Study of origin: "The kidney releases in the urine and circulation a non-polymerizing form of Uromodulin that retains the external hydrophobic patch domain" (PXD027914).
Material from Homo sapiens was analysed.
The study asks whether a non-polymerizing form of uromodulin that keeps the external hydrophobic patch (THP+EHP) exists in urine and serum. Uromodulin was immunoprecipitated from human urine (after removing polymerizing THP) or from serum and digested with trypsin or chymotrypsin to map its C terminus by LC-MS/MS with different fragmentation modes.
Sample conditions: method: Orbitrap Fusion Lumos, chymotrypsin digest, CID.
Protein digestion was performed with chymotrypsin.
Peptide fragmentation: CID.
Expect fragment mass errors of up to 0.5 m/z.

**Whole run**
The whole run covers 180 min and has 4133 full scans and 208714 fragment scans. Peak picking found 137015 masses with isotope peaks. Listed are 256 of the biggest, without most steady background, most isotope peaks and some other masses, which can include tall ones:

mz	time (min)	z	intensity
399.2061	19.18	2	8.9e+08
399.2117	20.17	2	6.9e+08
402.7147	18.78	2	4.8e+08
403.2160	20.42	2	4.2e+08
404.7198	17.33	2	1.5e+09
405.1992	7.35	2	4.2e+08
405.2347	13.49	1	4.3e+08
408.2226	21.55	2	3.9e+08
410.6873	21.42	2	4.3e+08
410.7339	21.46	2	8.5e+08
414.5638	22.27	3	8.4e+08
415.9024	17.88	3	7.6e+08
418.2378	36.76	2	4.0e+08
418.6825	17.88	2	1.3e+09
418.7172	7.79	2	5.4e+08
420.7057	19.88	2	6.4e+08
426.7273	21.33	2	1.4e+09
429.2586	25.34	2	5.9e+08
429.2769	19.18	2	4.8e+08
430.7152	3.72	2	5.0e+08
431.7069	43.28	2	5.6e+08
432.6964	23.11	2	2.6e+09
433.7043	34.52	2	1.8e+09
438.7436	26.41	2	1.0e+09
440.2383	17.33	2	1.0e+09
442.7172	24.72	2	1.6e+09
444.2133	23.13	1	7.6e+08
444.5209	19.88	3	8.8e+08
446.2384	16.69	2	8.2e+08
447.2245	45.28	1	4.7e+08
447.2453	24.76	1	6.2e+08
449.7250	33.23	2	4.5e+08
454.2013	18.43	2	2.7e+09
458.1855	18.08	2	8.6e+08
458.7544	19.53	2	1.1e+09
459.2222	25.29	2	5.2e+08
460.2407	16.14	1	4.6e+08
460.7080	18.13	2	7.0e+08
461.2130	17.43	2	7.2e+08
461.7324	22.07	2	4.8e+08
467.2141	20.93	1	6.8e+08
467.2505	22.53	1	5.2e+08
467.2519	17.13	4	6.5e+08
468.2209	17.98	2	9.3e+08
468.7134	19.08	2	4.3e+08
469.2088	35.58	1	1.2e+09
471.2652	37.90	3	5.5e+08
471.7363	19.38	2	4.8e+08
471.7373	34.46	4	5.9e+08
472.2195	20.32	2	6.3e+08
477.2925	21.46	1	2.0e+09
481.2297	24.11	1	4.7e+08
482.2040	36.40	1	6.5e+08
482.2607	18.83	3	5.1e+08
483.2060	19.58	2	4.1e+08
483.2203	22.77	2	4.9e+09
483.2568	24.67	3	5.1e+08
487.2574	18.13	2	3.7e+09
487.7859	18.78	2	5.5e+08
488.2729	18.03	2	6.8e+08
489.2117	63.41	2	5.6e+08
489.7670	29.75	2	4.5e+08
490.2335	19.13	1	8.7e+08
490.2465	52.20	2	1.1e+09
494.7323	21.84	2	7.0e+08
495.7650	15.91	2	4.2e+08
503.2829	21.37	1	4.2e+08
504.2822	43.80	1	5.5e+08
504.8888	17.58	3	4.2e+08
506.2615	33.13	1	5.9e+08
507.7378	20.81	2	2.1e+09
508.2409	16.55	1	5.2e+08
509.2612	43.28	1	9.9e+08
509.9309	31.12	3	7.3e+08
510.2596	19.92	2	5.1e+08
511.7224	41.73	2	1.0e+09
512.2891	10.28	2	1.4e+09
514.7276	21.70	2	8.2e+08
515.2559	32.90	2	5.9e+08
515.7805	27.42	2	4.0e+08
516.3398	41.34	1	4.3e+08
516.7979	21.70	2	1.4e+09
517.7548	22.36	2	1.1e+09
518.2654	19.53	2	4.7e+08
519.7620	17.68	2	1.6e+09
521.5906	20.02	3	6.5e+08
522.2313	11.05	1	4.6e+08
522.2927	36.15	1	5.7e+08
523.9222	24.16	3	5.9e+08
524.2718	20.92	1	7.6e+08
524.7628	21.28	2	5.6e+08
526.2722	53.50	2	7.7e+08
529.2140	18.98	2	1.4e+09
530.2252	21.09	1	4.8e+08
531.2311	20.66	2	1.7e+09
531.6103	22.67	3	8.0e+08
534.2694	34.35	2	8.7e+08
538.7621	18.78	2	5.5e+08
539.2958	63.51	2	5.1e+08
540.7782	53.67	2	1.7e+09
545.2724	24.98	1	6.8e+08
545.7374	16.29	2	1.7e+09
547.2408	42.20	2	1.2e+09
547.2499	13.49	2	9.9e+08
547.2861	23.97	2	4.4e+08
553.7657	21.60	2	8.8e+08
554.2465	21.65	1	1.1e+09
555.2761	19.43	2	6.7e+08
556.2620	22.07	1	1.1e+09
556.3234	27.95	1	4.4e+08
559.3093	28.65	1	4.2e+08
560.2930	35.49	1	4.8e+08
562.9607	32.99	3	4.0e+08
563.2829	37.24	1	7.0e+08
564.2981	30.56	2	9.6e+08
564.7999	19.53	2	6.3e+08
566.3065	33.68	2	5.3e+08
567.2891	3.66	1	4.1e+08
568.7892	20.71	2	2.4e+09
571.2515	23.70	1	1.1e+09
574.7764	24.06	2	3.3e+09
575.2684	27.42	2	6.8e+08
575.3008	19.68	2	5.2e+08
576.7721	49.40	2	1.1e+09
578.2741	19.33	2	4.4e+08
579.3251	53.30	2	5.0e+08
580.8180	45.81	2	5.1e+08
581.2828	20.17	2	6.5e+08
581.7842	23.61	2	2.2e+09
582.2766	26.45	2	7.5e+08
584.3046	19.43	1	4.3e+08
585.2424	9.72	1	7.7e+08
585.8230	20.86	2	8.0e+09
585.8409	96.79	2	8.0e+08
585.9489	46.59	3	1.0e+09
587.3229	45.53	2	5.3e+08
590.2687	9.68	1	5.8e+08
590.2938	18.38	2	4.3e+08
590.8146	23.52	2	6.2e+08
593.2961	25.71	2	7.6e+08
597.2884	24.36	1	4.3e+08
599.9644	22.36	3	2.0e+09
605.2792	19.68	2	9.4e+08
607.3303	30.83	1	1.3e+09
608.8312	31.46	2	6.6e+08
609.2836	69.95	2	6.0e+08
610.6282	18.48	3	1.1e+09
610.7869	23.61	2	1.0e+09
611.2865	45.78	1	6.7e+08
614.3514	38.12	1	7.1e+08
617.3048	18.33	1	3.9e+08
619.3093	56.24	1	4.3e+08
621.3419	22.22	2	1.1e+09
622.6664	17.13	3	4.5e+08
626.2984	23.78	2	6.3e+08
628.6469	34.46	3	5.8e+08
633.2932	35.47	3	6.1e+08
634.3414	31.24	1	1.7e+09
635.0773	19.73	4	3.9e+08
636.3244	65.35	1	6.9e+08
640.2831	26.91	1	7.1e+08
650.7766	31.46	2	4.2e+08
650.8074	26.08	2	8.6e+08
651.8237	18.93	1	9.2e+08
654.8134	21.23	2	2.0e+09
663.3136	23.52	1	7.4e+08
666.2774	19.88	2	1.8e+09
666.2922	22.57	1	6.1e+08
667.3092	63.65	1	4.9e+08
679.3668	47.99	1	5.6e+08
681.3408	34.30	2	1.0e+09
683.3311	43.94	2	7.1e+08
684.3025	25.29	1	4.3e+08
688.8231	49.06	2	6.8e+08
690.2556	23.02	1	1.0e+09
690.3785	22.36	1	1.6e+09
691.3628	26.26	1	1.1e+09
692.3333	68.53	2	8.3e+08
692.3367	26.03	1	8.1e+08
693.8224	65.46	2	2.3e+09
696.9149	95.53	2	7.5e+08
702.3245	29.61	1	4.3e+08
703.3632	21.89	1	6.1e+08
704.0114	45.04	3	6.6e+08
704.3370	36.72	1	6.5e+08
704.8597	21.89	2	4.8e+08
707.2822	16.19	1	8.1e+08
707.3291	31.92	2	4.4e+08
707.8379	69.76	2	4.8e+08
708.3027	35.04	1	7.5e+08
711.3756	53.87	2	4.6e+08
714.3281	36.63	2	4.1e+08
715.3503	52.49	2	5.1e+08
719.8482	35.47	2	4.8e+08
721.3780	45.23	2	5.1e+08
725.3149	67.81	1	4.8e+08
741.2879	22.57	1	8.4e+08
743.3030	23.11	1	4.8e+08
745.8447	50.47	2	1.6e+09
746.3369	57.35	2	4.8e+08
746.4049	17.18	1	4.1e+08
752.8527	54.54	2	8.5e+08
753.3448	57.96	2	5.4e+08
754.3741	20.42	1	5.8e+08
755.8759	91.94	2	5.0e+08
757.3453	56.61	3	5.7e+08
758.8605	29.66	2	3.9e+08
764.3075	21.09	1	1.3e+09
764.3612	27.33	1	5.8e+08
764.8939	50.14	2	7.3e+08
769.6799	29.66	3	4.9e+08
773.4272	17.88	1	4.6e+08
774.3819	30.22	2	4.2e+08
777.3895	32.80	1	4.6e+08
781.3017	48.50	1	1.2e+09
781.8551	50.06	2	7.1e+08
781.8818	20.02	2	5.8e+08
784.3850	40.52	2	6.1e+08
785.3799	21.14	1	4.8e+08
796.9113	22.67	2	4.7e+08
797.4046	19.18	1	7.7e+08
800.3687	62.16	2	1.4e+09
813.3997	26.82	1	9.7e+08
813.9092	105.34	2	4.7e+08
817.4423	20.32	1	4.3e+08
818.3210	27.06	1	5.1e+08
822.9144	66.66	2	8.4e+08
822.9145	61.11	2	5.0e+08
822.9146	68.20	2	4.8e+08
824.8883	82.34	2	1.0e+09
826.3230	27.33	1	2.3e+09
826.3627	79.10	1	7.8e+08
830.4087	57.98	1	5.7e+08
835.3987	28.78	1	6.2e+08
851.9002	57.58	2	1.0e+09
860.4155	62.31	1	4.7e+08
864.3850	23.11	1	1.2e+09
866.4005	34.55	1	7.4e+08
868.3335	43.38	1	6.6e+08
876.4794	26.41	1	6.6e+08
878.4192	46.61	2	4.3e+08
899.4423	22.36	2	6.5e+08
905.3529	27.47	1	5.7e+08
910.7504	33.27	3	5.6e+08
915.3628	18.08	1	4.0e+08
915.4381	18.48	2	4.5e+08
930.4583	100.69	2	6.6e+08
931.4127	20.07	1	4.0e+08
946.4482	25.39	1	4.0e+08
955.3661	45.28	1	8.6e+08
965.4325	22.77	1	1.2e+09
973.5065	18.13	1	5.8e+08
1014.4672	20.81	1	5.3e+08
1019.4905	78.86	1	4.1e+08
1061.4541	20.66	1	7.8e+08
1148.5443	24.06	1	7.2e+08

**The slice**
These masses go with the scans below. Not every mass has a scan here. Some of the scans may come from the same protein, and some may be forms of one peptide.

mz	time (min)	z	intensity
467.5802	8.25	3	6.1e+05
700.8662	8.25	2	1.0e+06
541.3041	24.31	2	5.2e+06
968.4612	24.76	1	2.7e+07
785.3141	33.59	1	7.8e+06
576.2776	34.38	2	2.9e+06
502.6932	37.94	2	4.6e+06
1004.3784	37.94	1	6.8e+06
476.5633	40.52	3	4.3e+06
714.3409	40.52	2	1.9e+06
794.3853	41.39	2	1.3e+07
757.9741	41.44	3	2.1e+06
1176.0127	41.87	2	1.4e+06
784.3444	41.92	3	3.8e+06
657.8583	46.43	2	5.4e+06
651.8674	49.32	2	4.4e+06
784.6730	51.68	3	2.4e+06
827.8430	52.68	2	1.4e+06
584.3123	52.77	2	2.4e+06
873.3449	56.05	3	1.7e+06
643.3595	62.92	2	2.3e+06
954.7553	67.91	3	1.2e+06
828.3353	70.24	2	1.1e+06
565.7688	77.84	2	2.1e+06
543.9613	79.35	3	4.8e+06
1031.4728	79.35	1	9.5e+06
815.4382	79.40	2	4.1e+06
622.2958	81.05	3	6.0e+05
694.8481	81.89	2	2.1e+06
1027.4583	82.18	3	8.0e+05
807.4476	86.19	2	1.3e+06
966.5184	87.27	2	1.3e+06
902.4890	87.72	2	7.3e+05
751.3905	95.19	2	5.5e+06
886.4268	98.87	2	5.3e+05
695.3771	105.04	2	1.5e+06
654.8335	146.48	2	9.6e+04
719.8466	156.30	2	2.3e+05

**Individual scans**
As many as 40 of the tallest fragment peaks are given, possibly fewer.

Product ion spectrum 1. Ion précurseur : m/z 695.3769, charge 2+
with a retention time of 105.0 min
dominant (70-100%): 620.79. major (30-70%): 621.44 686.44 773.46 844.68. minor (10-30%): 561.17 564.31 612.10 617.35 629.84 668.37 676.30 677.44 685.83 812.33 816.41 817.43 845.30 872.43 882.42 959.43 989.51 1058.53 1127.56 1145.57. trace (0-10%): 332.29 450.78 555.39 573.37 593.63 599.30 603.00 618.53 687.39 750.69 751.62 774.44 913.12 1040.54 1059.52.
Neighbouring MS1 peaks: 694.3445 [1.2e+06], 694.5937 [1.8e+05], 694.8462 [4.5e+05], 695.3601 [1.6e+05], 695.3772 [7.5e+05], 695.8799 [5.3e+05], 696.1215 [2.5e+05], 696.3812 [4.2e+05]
Peak labels: 332.29 -> y(3) | 599.30 -> b(6)-H2O | 617.35 -> b(6) | 618.53 -> b(6) 13C | 668.37 -> y(7)-H2O | 773.46 -> y(8) | 774.44 -> y(8) 13C | 872.43 -> b(9) | 959.43 -> b(10) | 989.51 -> y(10) | 1040.54 -> b(11)-H2O | 1058.53 -> b(11) | 1059.52 -> b(11) 13C | 1127.56 -> b(12)-H2O | 1145.57 -> b(12)
Sequence: ISSLSESPASVSIL
Confidence in the match: confident, 99%
Source protein: IgGFc-binding protein (FCGBP, Q9Y6R7)

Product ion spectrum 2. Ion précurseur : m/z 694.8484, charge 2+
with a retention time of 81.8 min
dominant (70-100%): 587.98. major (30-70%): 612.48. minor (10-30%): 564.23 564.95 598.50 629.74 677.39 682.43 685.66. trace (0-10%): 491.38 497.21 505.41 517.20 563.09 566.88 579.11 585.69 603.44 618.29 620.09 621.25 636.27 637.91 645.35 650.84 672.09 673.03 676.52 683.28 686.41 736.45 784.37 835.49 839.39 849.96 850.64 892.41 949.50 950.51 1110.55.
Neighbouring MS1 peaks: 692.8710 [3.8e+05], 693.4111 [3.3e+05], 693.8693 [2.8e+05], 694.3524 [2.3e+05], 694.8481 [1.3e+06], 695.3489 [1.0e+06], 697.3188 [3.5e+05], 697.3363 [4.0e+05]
Peak labels: 497.21 -> b(5) | 587.98 -> y(10)++ | 612.48 -> b(11)++ | 645.35 -> y(11)++ | 682.43 -> y(5) | 683.28 -> y(5) 13C | 685.66 -> p-H2O++ | 835.49 -> b(8) | 892.41 -> y(7) | 949.50 -> y(8) | 1110.55 -> b(10)
Sequence: VDPQGPLKDC[Carbamidomethyl]IF
Confidence in the match: confident, 99%
Source protein: IgGFc-binding protein (FCGBP, Q9Y6R7)

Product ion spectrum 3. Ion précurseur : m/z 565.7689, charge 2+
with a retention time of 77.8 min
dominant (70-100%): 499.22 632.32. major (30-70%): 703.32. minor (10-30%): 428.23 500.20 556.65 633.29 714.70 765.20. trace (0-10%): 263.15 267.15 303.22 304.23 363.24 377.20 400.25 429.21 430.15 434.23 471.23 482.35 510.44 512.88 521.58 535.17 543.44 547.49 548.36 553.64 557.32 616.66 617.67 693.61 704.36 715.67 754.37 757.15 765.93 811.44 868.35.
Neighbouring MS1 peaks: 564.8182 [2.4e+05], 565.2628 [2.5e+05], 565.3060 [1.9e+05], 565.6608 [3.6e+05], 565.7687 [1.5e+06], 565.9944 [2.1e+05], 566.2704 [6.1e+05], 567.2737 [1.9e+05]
Peak labels: 263.15 -> y(2) | 377.20 -> y(4) | 400.25 -> a(4) | 428.23 -> b(4) | 429.21 -> b(4) 13C | 471.23 -> a(5) | 499.22 -> b(5) | 500.20 -> b(5) 13C | 535.17 -> y(6) | 556.65 -> p-H2O++ | 632.32 -> y(7) | 633.29 -> y(7) 13C | 703.32 -> y(8) | 704.36 -> y(8) 13C | 754.37 -> b(8) | 811.44 -> b(9) | 868.35 -> b(10)
Sequence: C[Carbamidomethyl]GPLAPGTGGPF
Confidence in the match: confident, 99%
Source protein: IgGFc-binding protein (FCGBP, Q9Y6R7)

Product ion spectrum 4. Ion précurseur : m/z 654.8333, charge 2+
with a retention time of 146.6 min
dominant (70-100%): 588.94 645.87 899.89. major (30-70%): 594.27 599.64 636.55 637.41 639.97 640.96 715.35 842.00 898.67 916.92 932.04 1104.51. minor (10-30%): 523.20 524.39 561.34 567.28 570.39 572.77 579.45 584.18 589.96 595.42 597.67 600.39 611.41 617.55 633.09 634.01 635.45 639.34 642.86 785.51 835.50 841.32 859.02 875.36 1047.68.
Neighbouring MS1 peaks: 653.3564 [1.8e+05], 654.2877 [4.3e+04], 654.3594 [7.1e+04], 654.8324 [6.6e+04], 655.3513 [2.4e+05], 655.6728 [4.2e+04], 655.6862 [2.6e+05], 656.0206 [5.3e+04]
Peak labels: 523.20 -> b(5) | 561.34 -> y(4) | 594.27 -> b(6) | 595.42 -> b(6) 13C | 645.87 -> p-H2O++ | 715.35 -> y(6) | 1104.51 -> b(11)
Sequence: [Gln->pyro-Glu]-QGLQLAPGQEVW
Confidence in the match: probable, 90%
Source protein: IgGFc-binding protein (FCGBP, Q9Y6R7)

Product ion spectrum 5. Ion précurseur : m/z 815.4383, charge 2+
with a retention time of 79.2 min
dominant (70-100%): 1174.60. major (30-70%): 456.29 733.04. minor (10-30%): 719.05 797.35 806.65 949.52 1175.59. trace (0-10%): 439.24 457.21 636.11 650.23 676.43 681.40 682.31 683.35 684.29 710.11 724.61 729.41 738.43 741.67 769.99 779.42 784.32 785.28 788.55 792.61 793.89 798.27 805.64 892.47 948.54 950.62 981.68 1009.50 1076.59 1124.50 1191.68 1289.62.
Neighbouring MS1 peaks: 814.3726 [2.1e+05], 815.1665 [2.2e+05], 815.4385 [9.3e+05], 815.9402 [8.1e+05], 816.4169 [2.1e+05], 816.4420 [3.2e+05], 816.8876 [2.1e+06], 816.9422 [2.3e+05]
Relative to scan 2, this peptide measures about 241.18 Da heavier. Shared peaks include scan 2's y(5), y(7) and y(8). Shifted by that mass, divided by the ion's charge: scan 2's b(5) to 738.43 (b(7) here), b(8) to 1076.59 (b(10) here), b(11)++ to 733.04 (b(13)++ here).
Peak labels: 456.29 -> b(4) | 457.21 -> b(4) 13C | 681.40 -> b(6) | 682.31 -> y(5) | 733.04 -> b(13)++ | 738.43 -> b(7) | 806.65 -> p-H2O++ | 892.47 -> y(7) | 948.54 -> b(9) | 949.52 -> y(8) | 950.62 -> y(8) 13C | 1076.59 -> b(10) | 1174.60 -> y(10) | 1175.59 -> y(10) 13C | 1191.68 -> b(11) | 1289.62 -> y(11)
Sequence: KLVDPQGPLKDC[Carbamidomethyl]IF
Confidence in the match: confident, 99%
Source protein: IgGFc-binding protein (FCGBP, Q9Y6R7)

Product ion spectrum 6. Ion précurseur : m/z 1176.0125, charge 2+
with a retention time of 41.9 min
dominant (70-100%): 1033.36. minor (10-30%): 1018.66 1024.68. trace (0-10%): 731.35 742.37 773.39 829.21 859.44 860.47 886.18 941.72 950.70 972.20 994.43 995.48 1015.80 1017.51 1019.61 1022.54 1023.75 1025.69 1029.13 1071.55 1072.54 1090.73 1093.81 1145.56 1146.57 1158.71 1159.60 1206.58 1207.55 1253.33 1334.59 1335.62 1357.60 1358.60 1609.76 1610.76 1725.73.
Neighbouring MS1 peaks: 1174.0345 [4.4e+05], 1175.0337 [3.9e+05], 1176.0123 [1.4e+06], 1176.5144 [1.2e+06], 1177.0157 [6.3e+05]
Peak labels: 742.37 -> b(7) | 994.43 -> y(10) | 995.48 -> y(10) 13C | 1017.51 -> b(9) | 1033.36 -> y(19)++ | 1145.56 -> b(10) | 1146.57 -> b(10) 13C | 1206.58 -> y(12) | 1207.55 -> y(12) 13C | 1334.59 -> y(13) | 1335.62 -> y(13) 13C | 1357.60 -> b(12) | 1358.60 -> b(12) 13C | 1609.76 -> y(15) | 1610.76 -> y(15) 13C
Sequence: NGDPKDDFQKPN[Deamidated]GSQAGNANEF
Confidence in the match: likely, 80%
Source protein: IgGFc-binding protein (FCGBP, Q9Y6R7), if the peptide is right

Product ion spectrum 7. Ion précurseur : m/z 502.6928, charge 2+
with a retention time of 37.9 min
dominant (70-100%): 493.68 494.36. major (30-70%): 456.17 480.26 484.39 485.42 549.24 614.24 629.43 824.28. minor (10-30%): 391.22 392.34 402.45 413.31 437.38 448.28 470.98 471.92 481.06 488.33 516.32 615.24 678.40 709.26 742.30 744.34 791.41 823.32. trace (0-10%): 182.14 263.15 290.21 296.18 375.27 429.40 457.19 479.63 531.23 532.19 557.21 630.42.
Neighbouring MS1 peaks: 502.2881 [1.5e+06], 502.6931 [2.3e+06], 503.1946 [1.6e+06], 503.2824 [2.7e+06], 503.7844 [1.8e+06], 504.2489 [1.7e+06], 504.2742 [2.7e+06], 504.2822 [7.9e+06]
Peak labels: 182.14 -> y(1) | 263.15 -> b(2) | 296.18 -> y(2) | 391.22 -> b(3) | 448.28 -> b(4) | 456.17 -> y(3) | 457.19 -> y(3) 13C | 493.68 -> p-H2O++ | 531.23 -> b(5)-H2O | 549.24 -> b(5) | 557.21 -> y(4) | 614.24 -> y(5) | 615.24 -> y(5) 13C | 709.26 -> b(6) | 742.30 -> y(6) | 823.32 -> b(7)
Sequence: DFQGTC[Carbamidomethyl]NY
Confidence in the match: confident, 99%
Source protein: IgGFc-binding protein (FCGBP, Q9Y6R7)

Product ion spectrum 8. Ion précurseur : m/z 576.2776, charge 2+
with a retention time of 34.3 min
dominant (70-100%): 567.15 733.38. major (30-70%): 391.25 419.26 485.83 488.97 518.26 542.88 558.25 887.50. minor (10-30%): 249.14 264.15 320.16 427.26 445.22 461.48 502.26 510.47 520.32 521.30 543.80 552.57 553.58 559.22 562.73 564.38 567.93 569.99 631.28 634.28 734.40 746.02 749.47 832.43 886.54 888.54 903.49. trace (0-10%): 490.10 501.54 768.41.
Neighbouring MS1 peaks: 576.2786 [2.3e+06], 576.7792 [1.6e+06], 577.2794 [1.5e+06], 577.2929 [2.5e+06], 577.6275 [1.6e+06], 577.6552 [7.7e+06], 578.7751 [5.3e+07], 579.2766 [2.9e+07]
Peak labels: 249.14 -> b(2) | 320.16 -> b(3) | 391.25 -> a(4) | 419.26 -> b(4) | 485.83 -> b(9)++ | 518.26 -> b(5) | 521.30 -> y(4) | 567.15 -> p-H2O++ | 631.28 -> b(6) | 634.28 -> y(5) | 733.38 -> y(6) | 734.40 -> y(6) 13C | 768.41 -> b(7) | 832.43 -> y(7) | 903.49 -> y(8)
Sequence: [Gln->pyro-Glu]-QHAVVIHSDY
Confidence in the match: confident, 99%
Source protein: IgGFc-binding protein (FCGBP, Q9Y6R7)

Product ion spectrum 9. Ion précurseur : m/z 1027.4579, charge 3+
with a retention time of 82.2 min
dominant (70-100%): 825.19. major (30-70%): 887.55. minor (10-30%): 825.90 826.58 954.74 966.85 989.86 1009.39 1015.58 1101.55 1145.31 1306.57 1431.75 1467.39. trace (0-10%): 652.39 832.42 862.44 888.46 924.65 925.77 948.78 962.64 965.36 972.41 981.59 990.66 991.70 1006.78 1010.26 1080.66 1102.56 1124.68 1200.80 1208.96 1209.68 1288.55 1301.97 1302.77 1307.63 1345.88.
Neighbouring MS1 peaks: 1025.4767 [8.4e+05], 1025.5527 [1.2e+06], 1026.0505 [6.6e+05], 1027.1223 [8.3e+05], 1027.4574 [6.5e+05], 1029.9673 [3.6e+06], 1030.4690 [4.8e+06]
Peak labels: 832.42 -> y(7) | 887.55 -> y(17)++ | 925.77 -> b(17)++ | 954.74 -> y(26)+++ or b(26)+++ | 965.36 -> y(18)++ | 989.86 -> b(18)++ | 1080.66 -> y(20)++ | 1101.55 -> y(10) | 1102.56 -> y(10) 13C | 1124.68 -> b(21)++ | 1145.31 -> y(21)++ | 1208.96 -> y(22)++ | 1288.55 -> b(11)-H2O | 1301.97 -> y(23)++ | 1306.57 -> b(11) | 1307.63 -> b(11) 13C | 1345.88 -> y(24)++
Sequence: AFGNSWQEETRPGC[Carbamidomethyl]GATEPGDC[Carbamidomethyl]PKLDSL selected as M+1
Confidence in the match: probable, 90%
Source protein: IgGFc-binding protein (FCGBP, Q9Y6R7)

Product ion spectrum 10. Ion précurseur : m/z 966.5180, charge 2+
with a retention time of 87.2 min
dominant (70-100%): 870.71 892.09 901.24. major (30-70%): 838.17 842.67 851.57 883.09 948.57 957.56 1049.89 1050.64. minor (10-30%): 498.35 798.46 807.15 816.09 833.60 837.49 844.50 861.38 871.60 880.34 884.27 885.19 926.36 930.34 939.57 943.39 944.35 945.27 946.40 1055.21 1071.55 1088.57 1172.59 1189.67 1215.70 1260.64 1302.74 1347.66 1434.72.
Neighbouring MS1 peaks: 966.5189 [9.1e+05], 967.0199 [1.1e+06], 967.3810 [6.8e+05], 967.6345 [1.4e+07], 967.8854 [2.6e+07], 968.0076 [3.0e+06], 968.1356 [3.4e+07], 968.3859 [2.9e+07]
Peak labels: 498.35 -> y(5) | 844.50 -> y(9) | 851.57 -> b(18)++ | 861.38 -> b(9) | 901.24 -> b(19)++ | 957.56 -> p-H2O++ | 1071.55 -> y(11) or b(11)-NH3 | 1088.57 -> b(11) | 1172.59 -> b(12)-NH3 | 1189.67 -> b(12) | 1215.70 -> y(13) | 1260.64 -> b(13) | 1302.74 -> y(14) | 1347.66 -> b(14) | 1434.72 -> b(15)
Sequence: QSSVDLSGSKVTASSPVAVL
Confidence in the match: confident, 99%
Source protein: IgGFc-binding protein (FCGBP, Q9Y6R7)

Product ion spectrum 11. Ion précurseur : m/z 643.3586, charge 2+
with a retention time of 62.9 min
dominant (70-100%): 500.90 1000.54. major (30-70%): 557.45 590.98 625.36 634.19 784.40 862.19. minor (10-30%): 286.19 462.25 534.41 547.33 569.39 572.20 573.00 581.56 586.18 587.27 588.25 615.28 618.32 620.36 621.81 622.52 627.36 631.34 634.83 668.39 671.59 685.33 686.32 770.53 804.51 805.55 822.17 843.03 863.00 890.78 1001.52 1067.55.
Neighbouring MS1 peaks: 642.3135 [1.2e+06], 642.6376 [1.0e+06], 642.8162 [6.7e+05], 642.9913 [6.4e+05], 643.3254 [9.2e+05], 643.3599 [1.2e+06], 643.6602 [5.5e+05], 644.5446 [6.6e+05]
Peak labels: 286.19 -> b(3) | 500.90 -> y(10)++ | 534.41 -> b(11)++ | 547.33 -> y(5) | 557.45 -> y(11)++ | 569.39 -> b(6) | 590.98 -> b(12)++ | 618.32 -> y(6) | 634.19 -> p-H2O++ | 668.39 -> b(7) | 804.51 -> y(8) | 1000.54 -> y(10) | 1001.52 -> y(10) 13C | 1067.55 -> b(11)
Sequence: TALPVSVADGRIS
Confidence in the match: confident, 99%
Source protein: IgGFc-binding protein (FCGBP, Q9Y6R7)

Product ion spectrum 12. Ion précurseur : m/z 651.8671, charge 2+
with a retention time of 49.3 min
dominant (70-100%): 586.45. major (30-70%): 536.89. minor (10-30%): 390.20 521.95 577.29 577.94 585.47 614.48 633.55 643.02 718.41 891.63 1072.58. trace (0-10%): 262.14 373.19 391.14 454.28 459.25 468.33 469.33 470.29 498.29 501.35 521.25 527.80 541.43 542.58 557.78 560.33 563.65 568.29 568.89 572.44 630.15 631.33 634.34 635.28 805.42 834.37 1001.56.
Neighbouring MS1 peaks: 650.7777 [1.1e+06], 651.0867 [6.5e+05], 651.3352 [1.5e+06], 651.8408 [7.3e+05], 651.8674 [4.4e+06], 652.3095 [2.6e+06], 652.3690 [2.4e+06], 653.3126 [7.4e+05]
Relative to scan 10, the neutral mass is about 629.30 Da lighter. Recurring here: that scan's y(5). Shifted by that mass: that scan's b(11) to 459.25 (b(5) here), b(12) to 560.33 (b(6) here), b(13) to 631.33 (b(7) here), b(14) to 718.41 (b(8) here), b(15) to 805.42 (b(9) here).
Peak labels: 459.25 -> b(5) | 498.29 -> y(5) | 560.33 -> b(6) | 585.47 -> y(6) | 586.45 -> b(13)++ | 631.33 -> b(7) | 643.02 -> p-H2O++ | 718.41 -> b(8) | 805.42 -> b(9) | 1001.56 -> b(11) | 1072.58 -> b(12)
Sequence: SGSKVTASSPVAVL
Confidence in the match: confident, 99%
Source protein: IgGFc-binding protein (FCGBP, Q9Y6R7)

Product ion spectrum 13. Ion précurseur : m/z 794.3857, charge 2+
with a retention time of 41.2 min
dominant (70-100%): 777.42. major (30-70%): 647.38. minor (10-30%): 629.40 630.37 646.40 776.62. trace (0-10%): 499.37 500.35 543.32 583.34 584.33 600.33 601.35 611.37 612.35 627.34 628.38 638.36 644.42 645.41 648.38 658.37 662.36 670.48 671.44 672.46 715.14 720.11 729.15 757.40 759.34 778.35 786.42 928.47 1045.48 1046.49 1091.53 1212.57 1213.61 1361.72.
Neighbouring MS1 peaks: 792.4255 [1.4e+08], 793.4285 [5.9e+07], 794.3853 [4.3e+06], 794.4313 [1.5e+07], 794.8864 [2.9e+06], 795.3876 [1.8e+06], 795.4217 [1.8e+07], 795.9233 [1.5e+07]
Peak labels: 543.32 -> y(6) | 658.37 -> b(6) | 757.40 -> b(7) | 1045.48 -> b(9) | 1046.49 -> b(9) 13C
Sequence: SC[Carbamidomethyl]KPGQVC[Carbamidomethyl]QPSGGIL
Confidence in the match: probable, 90%
Source protein: IgGFc-binding protein (FCGBP, Q9Y6R7)

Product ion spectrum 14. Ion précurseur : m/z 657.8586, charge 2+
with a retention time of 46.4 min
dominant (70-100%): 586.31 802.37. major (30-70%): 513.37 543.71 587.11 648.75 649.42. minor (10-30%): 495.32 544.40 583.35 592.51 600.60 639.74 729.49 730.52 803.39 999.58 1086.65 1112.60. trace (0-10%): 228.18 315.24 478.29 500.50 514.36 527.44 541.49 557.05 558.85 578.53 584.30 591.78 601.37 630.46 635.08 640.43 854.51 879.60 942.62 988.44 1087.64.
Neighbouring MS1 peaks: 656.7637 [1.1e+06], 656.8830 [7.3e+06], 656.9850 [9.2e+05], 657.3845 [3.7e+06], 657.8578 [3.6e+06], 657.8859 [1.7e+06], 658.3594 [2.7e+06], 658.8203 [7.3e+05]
Peak labels: 495.32 -> b(5)-H2O | 513.37 -> b(5) | 514.36 -> b(5) 13C | 557.05 -> b(11)++ | 558.85 -> y(11)++ | 592.51 -> b(6)-H2O or b(12)++ | 630.46 -> y(6)-H2O | 648.75 -> p-H2O++ | 802.37 -> y(8) | 803.39 -> y(8) 13C | 988.44 -> y(10) | 1112.60 -> b(11)
Sequence: VVKSVPGC[Carbamidomethyl]EGVAL
Confidence in the match: confident, 99%
Source protein: IgGFc-binding protein (FCGBP, Q9Y6R7)

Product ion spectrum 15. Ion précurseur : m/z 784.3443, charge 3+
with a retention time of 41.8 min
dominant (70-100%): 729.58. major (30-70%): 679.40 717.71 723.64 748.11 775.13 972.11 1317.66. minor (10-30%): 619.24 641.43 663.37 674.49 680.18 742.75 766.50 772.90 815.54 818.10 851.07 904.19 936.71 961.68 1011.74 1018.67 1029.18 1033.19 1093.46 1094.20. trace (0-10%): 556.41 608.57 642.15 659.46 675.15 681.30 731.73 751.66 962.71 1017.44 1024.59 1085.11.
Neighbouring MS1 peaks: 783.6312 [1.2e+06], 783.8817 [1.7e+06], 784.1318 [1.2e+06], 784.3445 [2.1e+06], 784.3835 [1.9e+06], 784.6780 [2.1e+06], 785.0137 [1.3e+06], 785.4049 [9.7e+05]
Peak labels: 679.40 -> b(12)++ | 729.58 -> b(21)+++ | 731.73 -> y(14)++ | 751.66 -> b(14)++ | 815.54 -> b(15)++ | 851.07 -> b(16)++ | 936.71 -> b(18)++ | 972.11 -> b(19)++ | 1017.44 -> b(9) | 1029.18 -> b(20)++ | 1033.19 -> y(19)++ | 1093.46 -> b(21)++
Sequence: NGDPKDDFQKPN[Deamidated]GSQAGNANEF
Confidence in the match: probable, 90%
Source protein: IgGFc-binding protein (FCGBP, Q9Y6R7)

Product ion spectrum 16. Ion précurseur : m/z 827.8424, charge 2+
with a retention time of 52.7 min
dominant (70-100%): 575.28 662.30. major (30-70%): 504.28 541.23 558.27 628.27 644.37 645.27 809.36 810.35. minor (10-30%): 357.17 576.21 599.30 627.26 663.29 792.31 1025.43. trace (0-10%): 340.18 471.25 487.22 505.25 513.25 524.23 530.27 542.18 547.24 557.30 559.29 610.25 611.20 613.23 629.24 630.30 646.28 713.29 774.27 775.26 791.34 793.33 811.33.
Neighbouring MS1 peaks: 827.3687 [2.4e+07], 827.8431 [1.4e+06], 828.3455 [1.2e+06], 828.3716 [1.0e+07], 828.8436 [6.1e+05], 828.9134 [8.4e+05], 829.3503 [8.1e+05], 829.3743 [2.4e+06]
Peak labels: 513.25 -> b(5)-H2O | 541.23 -> y(4)-H2O | 542.18 -> y(4)-H2O 13C | 613.23 -> b(6)-NH3 | 630.30 -> b(6) | 1025.43 -> y(8)
Sequence: NGQAC[Carbamidomethyl]VPIQQC[Carbamidomethyl]GC[Carbamidomethyl]Y
Confidence in the match: possible, 60%
Source protein: IgGFc-binding protein (FCGBP, Q9Y6R7), if the peptide is right

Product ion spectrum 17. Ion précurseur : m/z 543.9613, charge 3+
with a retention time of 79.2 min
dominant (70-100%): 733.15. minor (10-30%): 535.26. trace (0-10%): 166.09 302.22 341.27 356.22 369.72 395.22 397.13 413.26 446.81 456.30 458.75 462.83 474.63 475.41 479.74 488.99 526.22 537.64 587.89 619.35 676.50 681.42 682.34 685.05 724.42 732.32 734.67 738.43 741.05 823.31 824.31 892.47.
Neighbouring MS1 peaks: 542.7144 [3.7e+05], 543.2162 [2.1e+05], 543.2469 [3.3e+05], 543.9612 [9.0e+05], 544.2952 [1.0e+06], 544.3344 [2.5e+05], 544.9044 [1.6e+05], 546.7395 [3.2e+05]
Peak labels: 166.09 -> y(1) | 369.72 -> b(7)++ | 446.81 -> y(7)++ | 488.99 -> b(13)+++ | 535.26 -> b(5)-H2O | 676.50 -> b(12)++ | 733.15 -> b(13)++
Sequence: KLVDPQGPLKDC[Carbamidomethyl]IF
Confidence in the match: confident, 99%
Source protein: IgGFc-binding protein (FCGBP, Q9Y6R7)

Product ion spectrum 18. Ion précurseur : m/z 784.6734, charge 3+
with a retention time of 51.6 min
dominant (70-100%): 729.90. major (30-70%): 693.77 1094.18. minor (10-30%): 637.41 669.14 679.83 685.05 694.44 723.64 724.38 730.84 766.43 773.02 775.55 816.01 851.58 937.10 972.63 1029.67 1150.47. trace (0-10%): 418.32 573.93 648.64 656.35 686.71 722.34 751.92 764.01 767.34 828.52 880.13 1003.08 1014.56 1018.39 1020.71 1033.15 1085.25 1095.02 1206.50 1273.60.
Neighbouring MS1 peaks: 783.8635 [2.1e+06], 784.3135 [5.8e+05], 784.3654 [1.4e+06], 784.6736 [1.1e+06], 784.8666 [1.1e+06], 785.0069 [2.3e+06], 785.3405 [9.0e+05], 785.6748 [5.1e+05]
Compared with scan 15, the neutral mass is about 0.99 Da heavier. Recurring here: scan 15's b(12)++, b(14)++, b(15)++, b(18)++, b(20)++, b(21)+++ and y(19)++.
Peak labels: 573.93 -> b(10)++ | 679.83 -> b(12)++ | 686.71 -> b(20)+++ | 722.34 -> y(7) | 729.90 -> b(21)+++ | 751.92 -> b(14)++ | 816.01 -> b(15)++ | 851.58 -> b(16)++ | 880.13 -> b(17)++ | 937.10 -> b(18)++ | 972.63 -> b(19)++ | 1018.39 -> b(9) | 1029.67 -> b(20)++ | 1033.15 -> y(19)++ | 1094.18 -> b(21)++ | 1206.50 -> y(12)
Sequence: N[Deamidated]GDPKDDFQKPN[Deamidated]GSQAGNANEF
Confidence in the match: likely, 80%
Source protein: IgGFc-binding protein (FCGBP, Q9Y6R7), if the peptide is right

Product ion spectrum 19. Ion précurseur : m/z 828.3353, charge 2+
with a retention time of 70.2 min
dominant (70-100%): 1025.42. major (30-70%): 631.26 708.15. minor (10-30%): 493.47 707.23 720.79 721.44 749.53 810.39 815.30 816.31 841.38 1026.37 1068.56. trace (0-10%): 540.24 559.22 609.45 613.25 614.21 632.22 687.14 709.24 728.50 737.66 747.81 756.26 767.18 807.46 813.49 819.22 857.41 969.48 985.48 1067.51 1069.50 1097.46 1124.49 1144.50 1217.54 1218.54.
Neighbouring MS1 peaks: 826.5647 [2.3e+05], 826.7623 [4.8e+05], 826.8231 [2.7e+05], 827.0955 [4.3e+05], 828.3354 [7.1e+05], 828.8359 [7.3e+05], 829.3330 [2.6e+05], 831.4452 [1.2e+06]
Peak labels: 559.22 -> y(4) | 613.25 -> b(6)-H2O | 631.26 -> b(6) | 632.22 -> b(6) 13C | 687.14 -> y(5) | 813.49 -> a(8) | 815.30 -> y(6) | 816.31 -> y(6) 13C | 819.22 -> p-H2O++ | 841.38 -> b(8) | 969.48 -> b(9) | 1025.42 -> y(8) | 1026.37 -> y(8) 13C | 1097.46 -> b(10) | 1124.49 -> y(9)
Sequence: N[Deamidated]GQAC[Carbamidomethyl]VPIQQC[Carbamidomethyl]GC[Carbamidomethyl]Y
Confidence in the match: likely, 75%
Other contenders: NGQ[Deamidated]AC[Carbamidomethyl]VPIQQC[Carbamidomethyl]GC[Carbamidomethyl]Y [unlikely, 5%]
Same sequence; the site is what is uncertain.
Source protein: IgGFc-binding protein (FCGBP, Q9Y6R7)

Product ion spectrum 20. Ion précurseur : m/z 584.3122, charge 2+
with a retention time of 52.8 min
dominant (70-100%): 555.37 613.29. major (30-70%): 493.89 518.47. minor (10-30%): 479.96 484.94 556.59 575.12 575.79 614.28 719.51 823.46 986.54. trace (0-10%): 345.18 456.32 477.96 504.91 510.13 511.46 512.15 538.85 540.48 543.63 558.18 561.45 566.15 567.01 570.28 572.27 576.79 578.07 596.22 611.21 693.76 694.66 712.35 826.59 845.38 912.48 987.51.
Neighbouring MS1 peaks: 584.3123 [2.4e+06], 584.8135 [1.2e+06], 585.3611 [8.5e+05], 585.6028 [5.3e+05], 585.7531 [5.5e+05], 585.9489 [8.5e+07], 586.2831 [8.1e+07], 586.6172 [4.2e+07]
Peak labels: 345.18 -> y(2) | 456.32 -> b(4) | 484.94 -> b(9)-H2O++ | 493.89 -> b(9)++ | 555.37 -> b(5) | 575.12 -> p-H2O++ | 596.22 -> y(5)-NH3 | 613.29 -> y(5) | 614.28 -> y(5) 13C | 712.35 -> y(6) | 823.46 -> b(8) | 912.48 -> y(8) | 986.54 -> b(9) | 987.51 -> b(9) 13C
Sequence: VRVTVPGNYY
Confidence in the match: probable, 95%
Source protein: IgGFc-binding protein (FCGBP, Q9Y6R7)

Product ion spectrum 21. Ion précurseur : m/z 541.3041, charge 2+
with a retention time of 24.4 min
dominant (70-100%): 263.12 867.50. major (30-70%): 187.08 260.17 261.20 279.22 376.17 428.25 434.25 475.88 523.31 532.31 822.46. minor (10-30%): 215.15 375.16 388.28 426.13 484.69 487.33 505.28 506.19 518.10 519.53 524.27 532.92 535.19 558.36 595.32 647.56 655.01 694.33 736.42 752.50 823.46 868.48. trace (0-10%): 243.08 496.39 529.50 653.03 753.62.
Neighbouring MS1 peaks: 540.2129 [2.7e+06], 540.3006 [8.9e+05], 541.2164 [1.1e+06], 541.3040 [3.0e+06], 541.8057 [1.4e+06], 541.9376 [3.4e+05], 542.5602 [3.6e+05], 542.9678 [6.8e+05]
Peak labels: 187.08 -> a(2) | 215.15 -> b(2) | 260.17 -> y(2) | 376.17 -> b(8)++ | 388.28 -> y(4) | 434.25 -> y(9)++ | 475.88 -> b(10)++ | 487.33 -> y(5) | 506.19 -> b(5)-H2O | 532.31 -> p-H2O++ | 558.36 -> y(6) | 595.32 -> b(6) | 694.33 -> b(7) | 752.50 -> y(8) | 753.62 -> y(8) 13C | 822.46 -> b(9) | 823.46 -> b(9) 13C | 867.50 -> y(9) | 868.48 -> y(9) 13C
Sequence: TIDGHAVGAKL
Confidence in the match: confident, 99%
Source protein: IgGFc-binding protein (FCGBP, Q9Y6R7)

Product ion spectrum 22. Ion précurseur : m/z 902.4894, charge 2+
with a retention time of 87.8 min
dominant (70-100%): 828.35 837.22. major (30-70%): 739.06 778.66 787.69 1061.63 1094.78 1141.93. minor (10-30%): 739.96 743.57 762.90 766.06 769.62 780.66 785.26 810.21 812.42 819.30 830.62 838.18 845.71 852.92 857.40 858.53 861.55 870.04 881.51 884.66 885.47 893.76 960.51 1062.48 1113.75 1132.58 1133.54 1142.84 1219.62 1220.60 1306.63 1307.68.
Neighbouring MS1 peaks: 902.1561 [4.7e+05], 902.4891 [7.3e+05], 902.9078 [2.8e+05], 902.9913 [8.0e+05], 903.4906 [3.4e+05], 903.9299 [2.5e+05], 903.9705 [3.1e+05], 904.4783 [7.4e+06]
Compared with scan 10, the neutral mass is about 128.06 Da lighter. Shifted by that mass: scan 10's b(11) to 960.51 (b(10) here), b(12) to 1061.63 (b(11) here), b(13) to 1132.58 (b(12) here), b(14) to 1219.62 (b(13) here), b(15) to 1306.63 (b(14) here).
Peak labels: 743.57 -> y(8) | 766.06 -> y(16)++ | 787.69 -> b(17)++ | 837.22 -> b(18)++ | 861.55 -> b(9) | 893.76 -> p-H2O++ | 960.51 -> b(10) | 1061.63 -> b(11) | 1062.48 -> b(11) 13C | 1132.58 -> b(12) | 1133.54 -> b(12) 13C | 1219.62 -> b(13) | 1220.60 -> b(13) 13C | 1306.63 -> b(14) | 1307.68 -> b(14) 13C
Sequence: SSVDLSGSKVTASSPVAVL
Confidence in the match: confident, 99%
Source protein: IgGFc-binding protein (FCGBP, Q9Y6R7)

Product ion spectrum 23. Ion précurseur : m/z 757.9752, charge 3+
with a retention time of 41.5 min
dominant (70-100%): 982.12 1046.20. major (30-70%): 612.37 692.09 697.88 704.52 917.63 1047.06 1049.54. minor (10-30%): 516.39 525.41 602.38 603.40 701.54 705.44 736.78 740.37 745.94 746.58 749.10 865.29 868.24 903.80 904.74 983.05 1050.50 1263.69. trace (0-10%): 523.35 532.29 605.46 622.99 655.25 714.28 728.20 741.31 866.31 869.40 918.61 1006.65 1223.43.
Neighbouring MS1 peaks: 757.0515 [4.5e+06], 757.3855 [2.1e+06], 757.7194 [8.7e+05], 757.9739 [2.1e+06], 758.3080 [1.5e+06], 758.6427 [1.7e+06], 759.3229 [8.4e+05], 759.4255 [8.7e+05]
Peak labels: 523.35 -> b(9)-H2O++ | 525.41 -> y(8)++ | 532.29 -> b(9)++ | 603.40 -> b(10)-H2O++ | 605.46 -> y(9)++ | 612.37 -> b(10)++ | 697.88 -> b(17)+++ | 704.52 -> y(11)++ | 865.29 -> b(7) | 866.31 -> b(7) 13C | 917.63 -> b(15)++ | 982.12 -> b(16)++ | 1046.20 -> b(17)++ | 1049.54 -> y(8) | 1050.50 -> y(8) 13C | 1223.43 -> b(10)
Sequence: DEC[Carbamidomethyl]RGSC[Carbamidomethyl]PTC[Carbamidomethyl]PEDRLEQY
Confidence in the match: probable, 90%
Source protein: IgGFc-binding protein (FCGBP, Q9Y6R7)

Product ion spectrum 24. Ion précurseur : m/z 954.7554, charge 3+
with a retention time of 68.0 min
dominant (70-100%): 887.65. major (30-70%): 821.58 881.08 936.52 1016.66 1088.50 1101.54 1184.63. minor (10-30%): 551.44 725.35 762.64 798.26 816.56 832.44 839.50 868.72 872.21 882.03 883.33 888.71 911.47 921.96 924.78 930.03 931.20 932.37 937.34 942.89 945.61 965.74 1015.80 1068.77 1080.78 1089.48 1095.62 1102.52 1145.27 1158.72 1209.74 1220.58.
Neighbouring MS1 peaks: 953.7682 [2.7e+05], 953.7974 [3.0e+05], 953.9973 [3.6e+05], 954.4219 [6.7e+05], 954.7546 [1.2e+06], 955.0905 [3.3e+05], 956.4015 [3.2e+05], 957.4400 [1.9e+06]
Peak labels: 551.44 -> y(10)++ | 816.56 -> b(15)++ | 832.44 -> y(7) | 868.72 -> y(23)+++ | 881.08 -> b(16)++ | 887.65 -> y(17)++ | 932.37 -> b(8) | 965.74 -> y(18)++ | 1015.80 -> b(19)++ or y(19)++ | 1080.78 -> y(20)++ | 1088.50 -> b(9) | 1089.48 -> b(9) 13C | 1095.62 -> b(20)++ | 1101.54 -> y(10) | 1102.52 -> y(10) 13C | 1145.27 -> y(21)++
Sequence: GNSWQEETRPGC[Carbamidomethyl]GATEPGDC[Carbamidomethyl]PKLDSL selected as M+1
Confidence in the match: probable, 90%
Source protein: IgGFc-binding protein (FCGBP, Q9Y6R7)

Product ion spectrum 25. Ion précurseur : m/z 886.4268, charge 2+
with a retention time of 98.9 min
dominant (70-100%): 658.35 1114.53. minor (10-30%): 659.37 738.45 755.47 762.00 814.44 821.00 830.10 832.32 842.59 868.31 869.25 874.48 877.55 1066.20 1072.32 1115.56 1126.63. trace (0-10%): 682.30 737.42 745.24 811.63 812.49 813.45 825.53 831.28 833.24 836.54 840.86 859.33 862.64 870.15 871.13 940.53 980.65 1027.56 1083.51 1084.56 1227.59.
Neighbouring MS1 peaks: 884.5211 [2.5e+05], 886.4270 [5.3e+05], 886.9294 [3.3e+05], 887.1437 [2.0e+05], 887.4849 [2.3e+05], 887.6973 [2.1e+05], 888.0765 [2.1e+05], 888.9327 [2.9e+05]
Peak labels: 658.35 -> b(5) | 659.37 -> b(5) 13C | 737.42 -> b(6)-H2O | 738.45 -> b(6)-NH3 | 745.24 -> y(7) | 755.47 -> b(6) | 814.44 -> y(8)-H2O | 821.00 -> b(15)++ | 832.32 -> y(8) | 877.55 -> p-H2O++ | 940.53 -> b(8) | 1027.56 -> b(9) | 1084.56 -> b(10) | 1114.53 -> y(11) | 1115.56 -> y(11) 13C | 1227.59 -> y(12)
Sequence: DRC[Carbamidomethyl]LLPGQSGPLC[Carbamidomethyl]DAL
Confidence in the match: confident, 99%
Source protein: IgGFc-binding protein (FCGBP, Q9Y6R7)

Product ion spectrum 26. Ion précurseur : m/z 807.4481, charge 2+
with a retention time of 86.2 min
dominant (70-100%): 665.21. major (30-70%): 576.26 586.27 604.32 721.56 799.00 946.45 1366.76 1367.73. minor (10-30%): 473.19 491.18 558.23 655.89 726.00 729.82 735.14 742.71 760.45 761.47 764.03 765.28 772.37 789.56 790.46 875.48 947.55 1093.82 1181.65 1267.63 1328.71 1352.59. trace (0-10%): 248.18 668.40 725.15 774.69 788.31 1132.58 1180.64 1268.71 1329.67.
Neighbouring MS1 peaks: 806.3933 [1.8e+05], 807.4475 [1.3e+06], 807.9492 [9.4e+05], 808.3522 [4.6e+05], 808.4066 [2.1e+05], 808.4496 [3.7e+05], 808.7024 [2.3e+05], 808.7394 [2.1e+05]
Against scan 11, this peptide measures about 328.18 Da heavier. Shared peaks include scan 11's b(7). Moved by the same mass, divided by the ion's charge: scan 11's y(5) to 875.48 (y(8) here), y(6) to 946.45 (y(9) here), y(8) to 1132.58 (y(11) here), y(10) to 1328.71 (y(13) here), y(10)++ to 665.21 (y(13)++ here).
Peak labels: 248.18 -> y(2) | 655.89 -> y(13)-H2O++ | 665.21 -> y(13)++ | 668.40 -> b(7) | 721.56 -> y(14)++ | 760.45 -> y(7) | 875.48 -> y(8) | 946.45 -> y(9) | 947.55 -> y(9) 13C | 1132.58 -> y(11) | 1180.64 -> b(12) | 1267.63 -> b(13) | 1268.71 -> b(13) 13C | 1328.71 -> y(13) | 1329.67 -> y(13) 13C | 1366.76 -> b(14) | 1367.73 -> b(14) 13C
Sequence: TALPVSVADGRISVTQ
Confidence in the match: confident, 99%
Source protein: IgGFc-binding protein (FCGBP, Q9Y6R7)

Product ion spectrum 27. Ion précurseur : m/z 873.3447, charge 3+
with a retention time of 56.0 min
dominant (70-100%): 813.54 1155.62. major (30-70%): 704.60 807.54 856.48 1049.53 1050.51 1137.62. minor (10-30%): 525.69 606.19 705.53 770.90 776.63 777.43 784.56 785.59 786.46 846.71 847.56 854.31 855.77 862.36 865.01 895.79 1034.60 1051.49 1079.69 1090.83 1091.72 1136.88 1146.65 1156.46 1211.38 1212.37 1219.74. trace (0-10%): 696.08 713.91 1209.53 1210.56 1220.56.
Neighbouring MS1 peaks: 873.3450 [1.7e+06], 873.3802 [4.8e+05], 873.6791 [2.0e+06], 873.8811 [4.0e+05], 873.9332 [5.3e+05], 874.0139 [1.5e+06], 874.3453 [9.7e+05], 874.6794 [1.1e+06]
Compared with scan 23, this peptide measures about 346.11 Da heavier. Recurring here: that scan's y(8) and y(11)++. Shifted by that mass, divided by the ion's charge: that scan's b(7) to 1211.38 (b(9) here), b(10)++ to 785.59 (b(12)++ here), b(15)++ to 1090.83 (b(17)++ here).
Peak labels: 606.19 -> b(9)++ | 704.60 -> y(11)++ | 784.56 -> y(12)++ | 785.59 -> b(12)++ | 856.48 -> y(14)++ | 1049.53 -> y(8) | 1090.83 -> b(17)++ | 1136.88 -> y(18)++ | 1209.53 -> y(9) | 1211.38 -> b(9) | 1212.37 -> b(9) 13C
Sequence: C[Carbamidomethyl]WDEC[Carbamidomethyl]RGSC[Carbamidomethyl]PTC[Carbamidomethyl]PEDRLEQY
Confidence in the match: probable, 90%
Source protein: IgGFc-binding protein (FCGBP, Q9Y6R7)

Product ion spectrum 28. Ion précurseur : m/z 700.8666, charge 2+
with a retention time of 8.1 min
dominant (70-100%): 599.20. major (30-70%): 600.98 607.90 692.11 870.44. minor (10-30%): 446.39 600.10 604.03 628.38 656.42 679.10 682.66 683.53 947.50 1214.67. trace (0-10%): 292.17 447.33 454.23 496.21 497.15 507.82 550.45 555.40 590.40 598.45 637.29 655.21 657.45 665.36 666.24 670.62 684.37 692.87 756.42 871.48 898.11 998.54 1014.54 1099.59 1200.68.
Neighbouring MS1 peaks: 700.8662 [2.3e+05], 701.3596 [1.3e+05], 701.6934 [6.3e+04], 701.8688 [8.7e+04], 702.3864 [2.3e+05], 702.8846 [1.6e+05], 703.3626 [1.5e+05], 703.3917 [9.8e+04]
Peak labels: 496.21 -> y(5)-H2O | 497.15 -> y(5)-NH3 | 550.45 -> y(10)++ | 600.98 -> y(11)++ | 607.90 -> b(11)++ | 628.38 -> y(6) | 656.42 -> b(12)++ | 692.11 -> p-H2O++ | 870.44 -> y(8) | 871.48 -> y(8) 13C | 998.54 -> y(9) | 1099.59 -> y(10) | 1200.68 -> y(11) | 1214.67 -> b(11)
Sequence: TVTTKNQNRGNPA
Confidence in the match: confident, 99%
Source protein: IgGFc-binding protein (FCGBP, Q9Y6R7)

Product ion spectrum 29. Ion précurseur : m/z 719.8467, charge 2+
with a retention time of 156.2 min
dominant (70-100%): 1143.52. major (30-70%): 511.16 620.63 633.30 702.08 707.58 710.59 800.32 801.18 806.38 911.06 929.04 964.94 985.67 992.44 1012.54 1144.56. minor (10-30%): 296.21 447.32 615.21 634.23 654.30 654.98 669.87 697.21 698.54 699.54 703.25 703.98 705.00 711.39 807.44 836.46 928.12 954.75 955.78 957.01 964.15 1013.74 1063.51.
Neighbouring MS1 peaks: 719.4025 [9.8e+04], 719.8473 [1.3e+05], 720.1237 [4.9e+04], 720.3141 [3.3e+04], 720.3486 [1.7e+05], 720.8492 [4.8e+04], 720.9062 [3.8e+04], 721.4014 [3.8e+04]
Peak labels: 296.21 -> b(3) | 447.32 -> y(4) | 615.21 -> y(5)-H2O | 633.30 -> y(5) | 634.23 -> y(5) 13C | 710.59 -> p-H2O++ | 806.38 -> b(8) | 807.44 -> b(8) 13C | 992.44 -> b(9) | 1063.51 -> b(10) | 1143.52 -> y(10) | 1144.56 -> y(10) 13C
Sequence: [Gln->pyro-Glu]-QLAPGQEVWADEL
Confidence in the match: probable, 90%
Source protein: IgGFc-binding protein (FCGBP, Q9Y6R7)

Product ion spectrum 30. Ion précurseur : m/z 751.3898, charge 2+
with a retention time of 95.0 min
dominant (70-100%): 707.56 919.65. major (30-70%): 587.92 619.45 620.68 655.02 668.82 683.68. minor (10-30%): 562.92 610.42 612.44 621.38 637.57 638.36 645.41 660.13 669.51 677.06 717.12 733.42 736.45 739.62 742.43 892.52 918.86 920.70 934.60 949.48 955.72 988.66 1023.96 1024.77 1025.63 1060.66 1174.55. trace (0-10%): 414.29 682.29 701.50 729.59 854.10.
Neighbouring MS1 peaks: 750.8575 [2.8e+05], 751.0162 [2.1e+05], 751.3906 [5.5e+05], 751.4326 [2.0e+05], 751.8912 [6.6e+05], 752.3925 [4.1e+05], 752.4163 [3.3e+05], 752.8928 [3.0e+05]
Compared with scan 2, this peptide measures about 113.08 Da heavier. Recurring here: scan 2's y(5), y(7), y(8), y(10)++ and y(11)++. Shifted by that mass, divided by the ion's charge: scan 2's b(5) to 610.42 (b(6) here), b(11)++ to 668.82 (b(12)++ here).
Peak labels: 587.92 -> y(10)++ | 610.42 -> b(6) | 612.44 -> b(11)++ | 645.41 -> y(11)++ | 668.82 -> b(12)++ | 682.29 -> y(5) | 707.56 -> b(7) | 742.43 -> p-H2O++ | 892.52 -> y(7) | 949.48 -> y(8) | 1174.55 -> y(10)
Sequence: LVDPQGPLKDC[Carbamidomethyl]IF
Confidence in the match: confident, 99%
Source protein: IgGFc-binding protein (FCGBP, Q9Y6R7)

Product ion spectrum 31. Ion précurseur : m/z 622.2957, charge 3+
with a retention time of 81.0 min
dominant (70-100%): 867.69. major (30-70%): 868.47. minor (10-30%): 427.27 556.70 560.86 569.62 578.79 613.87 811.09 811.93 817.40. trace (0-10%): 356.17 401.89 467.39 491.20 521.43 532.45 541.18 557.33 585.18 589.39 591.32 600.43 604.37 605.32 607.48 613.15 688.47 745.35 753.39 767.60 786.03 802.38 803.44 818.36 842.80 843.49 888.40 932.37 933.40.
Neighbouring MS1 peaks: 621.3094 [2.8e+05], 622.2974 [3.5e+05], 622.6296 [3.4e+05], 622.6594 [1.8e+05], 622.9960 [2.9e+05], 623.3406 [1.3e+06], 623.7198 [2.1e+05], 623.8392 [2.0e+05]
Peak labels: 401.89 -> y(8)++ | 427.27 -> b(4)-H2O | 532.45 -> b(9)++ | 560.86 -> b(10)++ | 578.79 -> b(16)+++ | 589.39 -> b(11)++ | 688.47 -> y(6) | 745.35 -> y(7) | 753.39 -> b(14)++ | 802.38 -> y(8) | 803.44 -> y(8) 13C | 811.09 -> b(15)++ | 867.69 -> b(16)++ | 932.37 -> b(8) | 933.40 -> y(9)
Sequence: KGC[Carbamidomethyl]VLDVC[Carbamidomethyl]MGGGDRDIL
Confidence in the match: confident, 99%
Source protein: IgGFc-binding protein (FCGBP, Q9Y6R7)

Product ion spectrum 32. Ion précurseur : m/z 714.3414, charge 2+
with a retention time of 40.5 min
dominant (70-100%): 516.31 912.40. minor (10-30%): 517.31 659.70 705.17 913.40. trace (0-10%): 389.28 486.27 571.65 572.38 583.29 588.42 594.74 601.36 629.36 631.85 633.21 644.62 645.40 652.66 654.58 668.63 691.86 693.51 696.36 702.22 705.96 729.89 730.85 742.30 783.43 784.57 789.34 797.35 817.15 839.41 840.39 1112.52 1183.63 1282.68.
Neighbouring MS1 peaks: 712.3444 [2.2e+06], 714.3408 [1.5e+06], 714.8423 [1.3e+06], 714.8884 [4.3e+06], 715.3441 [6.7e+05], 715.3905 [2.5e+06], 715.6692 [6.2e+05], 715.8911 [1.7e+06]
Peak labels: 516.31 -> y(4) | 517.31 -> y(4) 13C | 583.29 -> b(5) | 629.36 -> y(10)++ | 705.17 -> p-H2O++ | 797.35 -> b(7) | 912.40 -> b(8) | 913.40 -> b(8) 13C
Sequence: AVC[Carbamidomethyl]HDTLDPRPF
Confidence in the match: probable, 90%
Source protein: IgGFc-binding protein (FCGBP, Q9Y6R7)

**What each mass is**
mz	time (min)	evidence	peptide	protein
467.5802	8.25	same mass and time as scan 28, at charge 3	TVTTKNQNRGNPA	FCGBP
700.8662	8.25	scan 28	TVTTKNQNRGNPA	FCGBP
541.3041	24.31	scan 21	TIDGHAVGAKL	FCGBP
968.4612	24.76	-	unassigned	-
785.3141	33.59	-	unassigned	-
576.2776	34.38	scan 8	[Gln->pyro-Glu]-QHAVVIHSDY	FCGBP
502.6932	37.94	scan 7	DFQGTC[Carbamidomethyl]NY	FCGBP
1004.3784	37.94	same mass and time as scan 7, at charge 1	DFQGTC[Carbamidomethyl]NY	FCGBP
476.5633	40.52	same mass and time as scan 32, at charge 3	AVC[Carbamidomethyl]HDTLDPRPF	FCGBP
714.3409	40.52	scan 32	AVC[Carbamidomethyl]HDTLDPRPF	FCGBP
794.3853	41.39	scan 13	SC[Carbamidomethyl]KPGQVC[Carbamidomethyl]QPSGGIL	FCGBP
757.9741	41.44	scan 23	DEC[Carbamidomethyl]RGSC[Carbamidomethyl]PTC[Carbamidomethyl]PEDRLEQY	FCGBP
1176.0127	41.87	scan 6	NGDPKDDFQKPN[Deamidated]GSQAGNANEF (uncertain)	FCGBP, if the peptide is right
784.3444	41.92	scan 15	NGDPKDDFQKPN[Deamidated]GSQAGNANEF	FCGBP
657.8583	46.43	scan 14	VVKSVPGC[Carbamidomethyl]EGVAL	FCGBP
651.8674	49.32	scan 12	SGSKVTASSPVAVL	FCGBP
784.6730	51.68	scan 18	N[Deamidated]GDPKDDFQKPN[Deamidated]GSQAGNANEF (uncertain)	FCGBP, if the peptide is right
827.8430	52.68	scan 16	NGQAC[Carbamidomethyl]VPIQQC[Carbamidomethyl]GC[Carbamidomethyl]Y (uncertain)	FCGBP, if the peptide is right
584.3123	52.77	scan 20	VRVTVPGNYY	FCGBP
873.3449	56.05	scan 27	C[Carbamidomethyl]WDEC[Carbamidomethyl]RGSC[Carbamidomethyl]PTC[Carbamidomethyl]PEDRLEQY	FCGBP
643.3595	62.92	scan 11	TALPVSVADGRIS	FCGBP
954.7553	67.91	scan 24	GNSWQEETRPGC[Carbamidomethyl]GATEPGDC[Carbamidomethyl]PKLDSL selected as M+1	FCGBP
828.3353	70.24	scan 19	N[Deamidated]GQAC[Carbamidomethyl]VPIQQC[Carbamidomethyl]GC[Carbamidomethyl]Y (site uncertain)	FCGBP
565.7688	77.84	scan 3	C[Carbamidomethyl]GPLAPGTGGPF	FCGBP
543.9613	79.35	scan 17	KLVDPQGPLKDC[Carbamidomethyl]IF	FCGBP
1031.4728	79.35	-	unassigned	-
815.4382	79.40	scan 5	KLVDPQGPLKDC[Carbamidomethyl]IF	FCGBP
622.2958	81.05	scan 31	KGC[Carbamidomethyl]VLDVC[Carbamidomethyl]MGGGDRDIL	FCGBP
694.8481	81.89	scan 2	VDPQGPLKDC[Carbamidomethyl]IF	FCGBP
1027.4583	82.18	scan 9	AFGNSWQEETRPGC[Carbamidomethyl]GATEPGDC[Carbamidomethyl]PKLDSL selected as M+1	FCGBP
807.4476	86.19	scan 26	TALPVSVADGRISVTQ	FCGBP
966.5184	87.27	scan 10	QSSVDLSGSKVTASSPVAVL	FCGBP
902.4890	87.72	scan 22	SSVDLSGSKVTASSPVAVL	FCGBP
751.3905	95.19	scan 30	LVDPQGPLKDC[Carbamidomethyl]IF	FCGBP
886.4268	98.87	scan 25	DRC[Carbamidomethyl]LLPGQSGPLC[Carbamidomethyl]DAL	FCGBP
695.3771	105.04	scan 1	ISSLSESPASVSIL	FCGBP
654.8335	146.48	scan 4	[Gln->pyro-Glu]-QGLQLAPGQEVW	FCGBP
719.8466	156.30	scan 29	[Gln->pyro-Glu]-QLAPGQEVWADEL	FCGBP

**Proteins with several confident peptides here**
- Scans 1, 2, 3, 4, 5, 7, 8, 9, 10, 11, 12, 13, 14, 15, 17, 19, 20, 21, 22, 23, 24, 25, 26, 27, 28, 29, 30, 31 and 32: 28 peptides of IgGFc-binding protein (FCGBP, Q9Y6R7). These scans cover residues 57-70, 105-114, 204-223, 347-359, 371-381, 685-696, 804-819, 1027-1054, 1094-1109, 1374-1383, 1394-1415, 1476-1489, 1575-1588, 1623-1637, 1690-1697, 1716-1728, 1761-1776, 1853-1872, 1878-1889 and 1903-1919 of its 5405 residues. Scans 6, 16 and 18 may belong here too.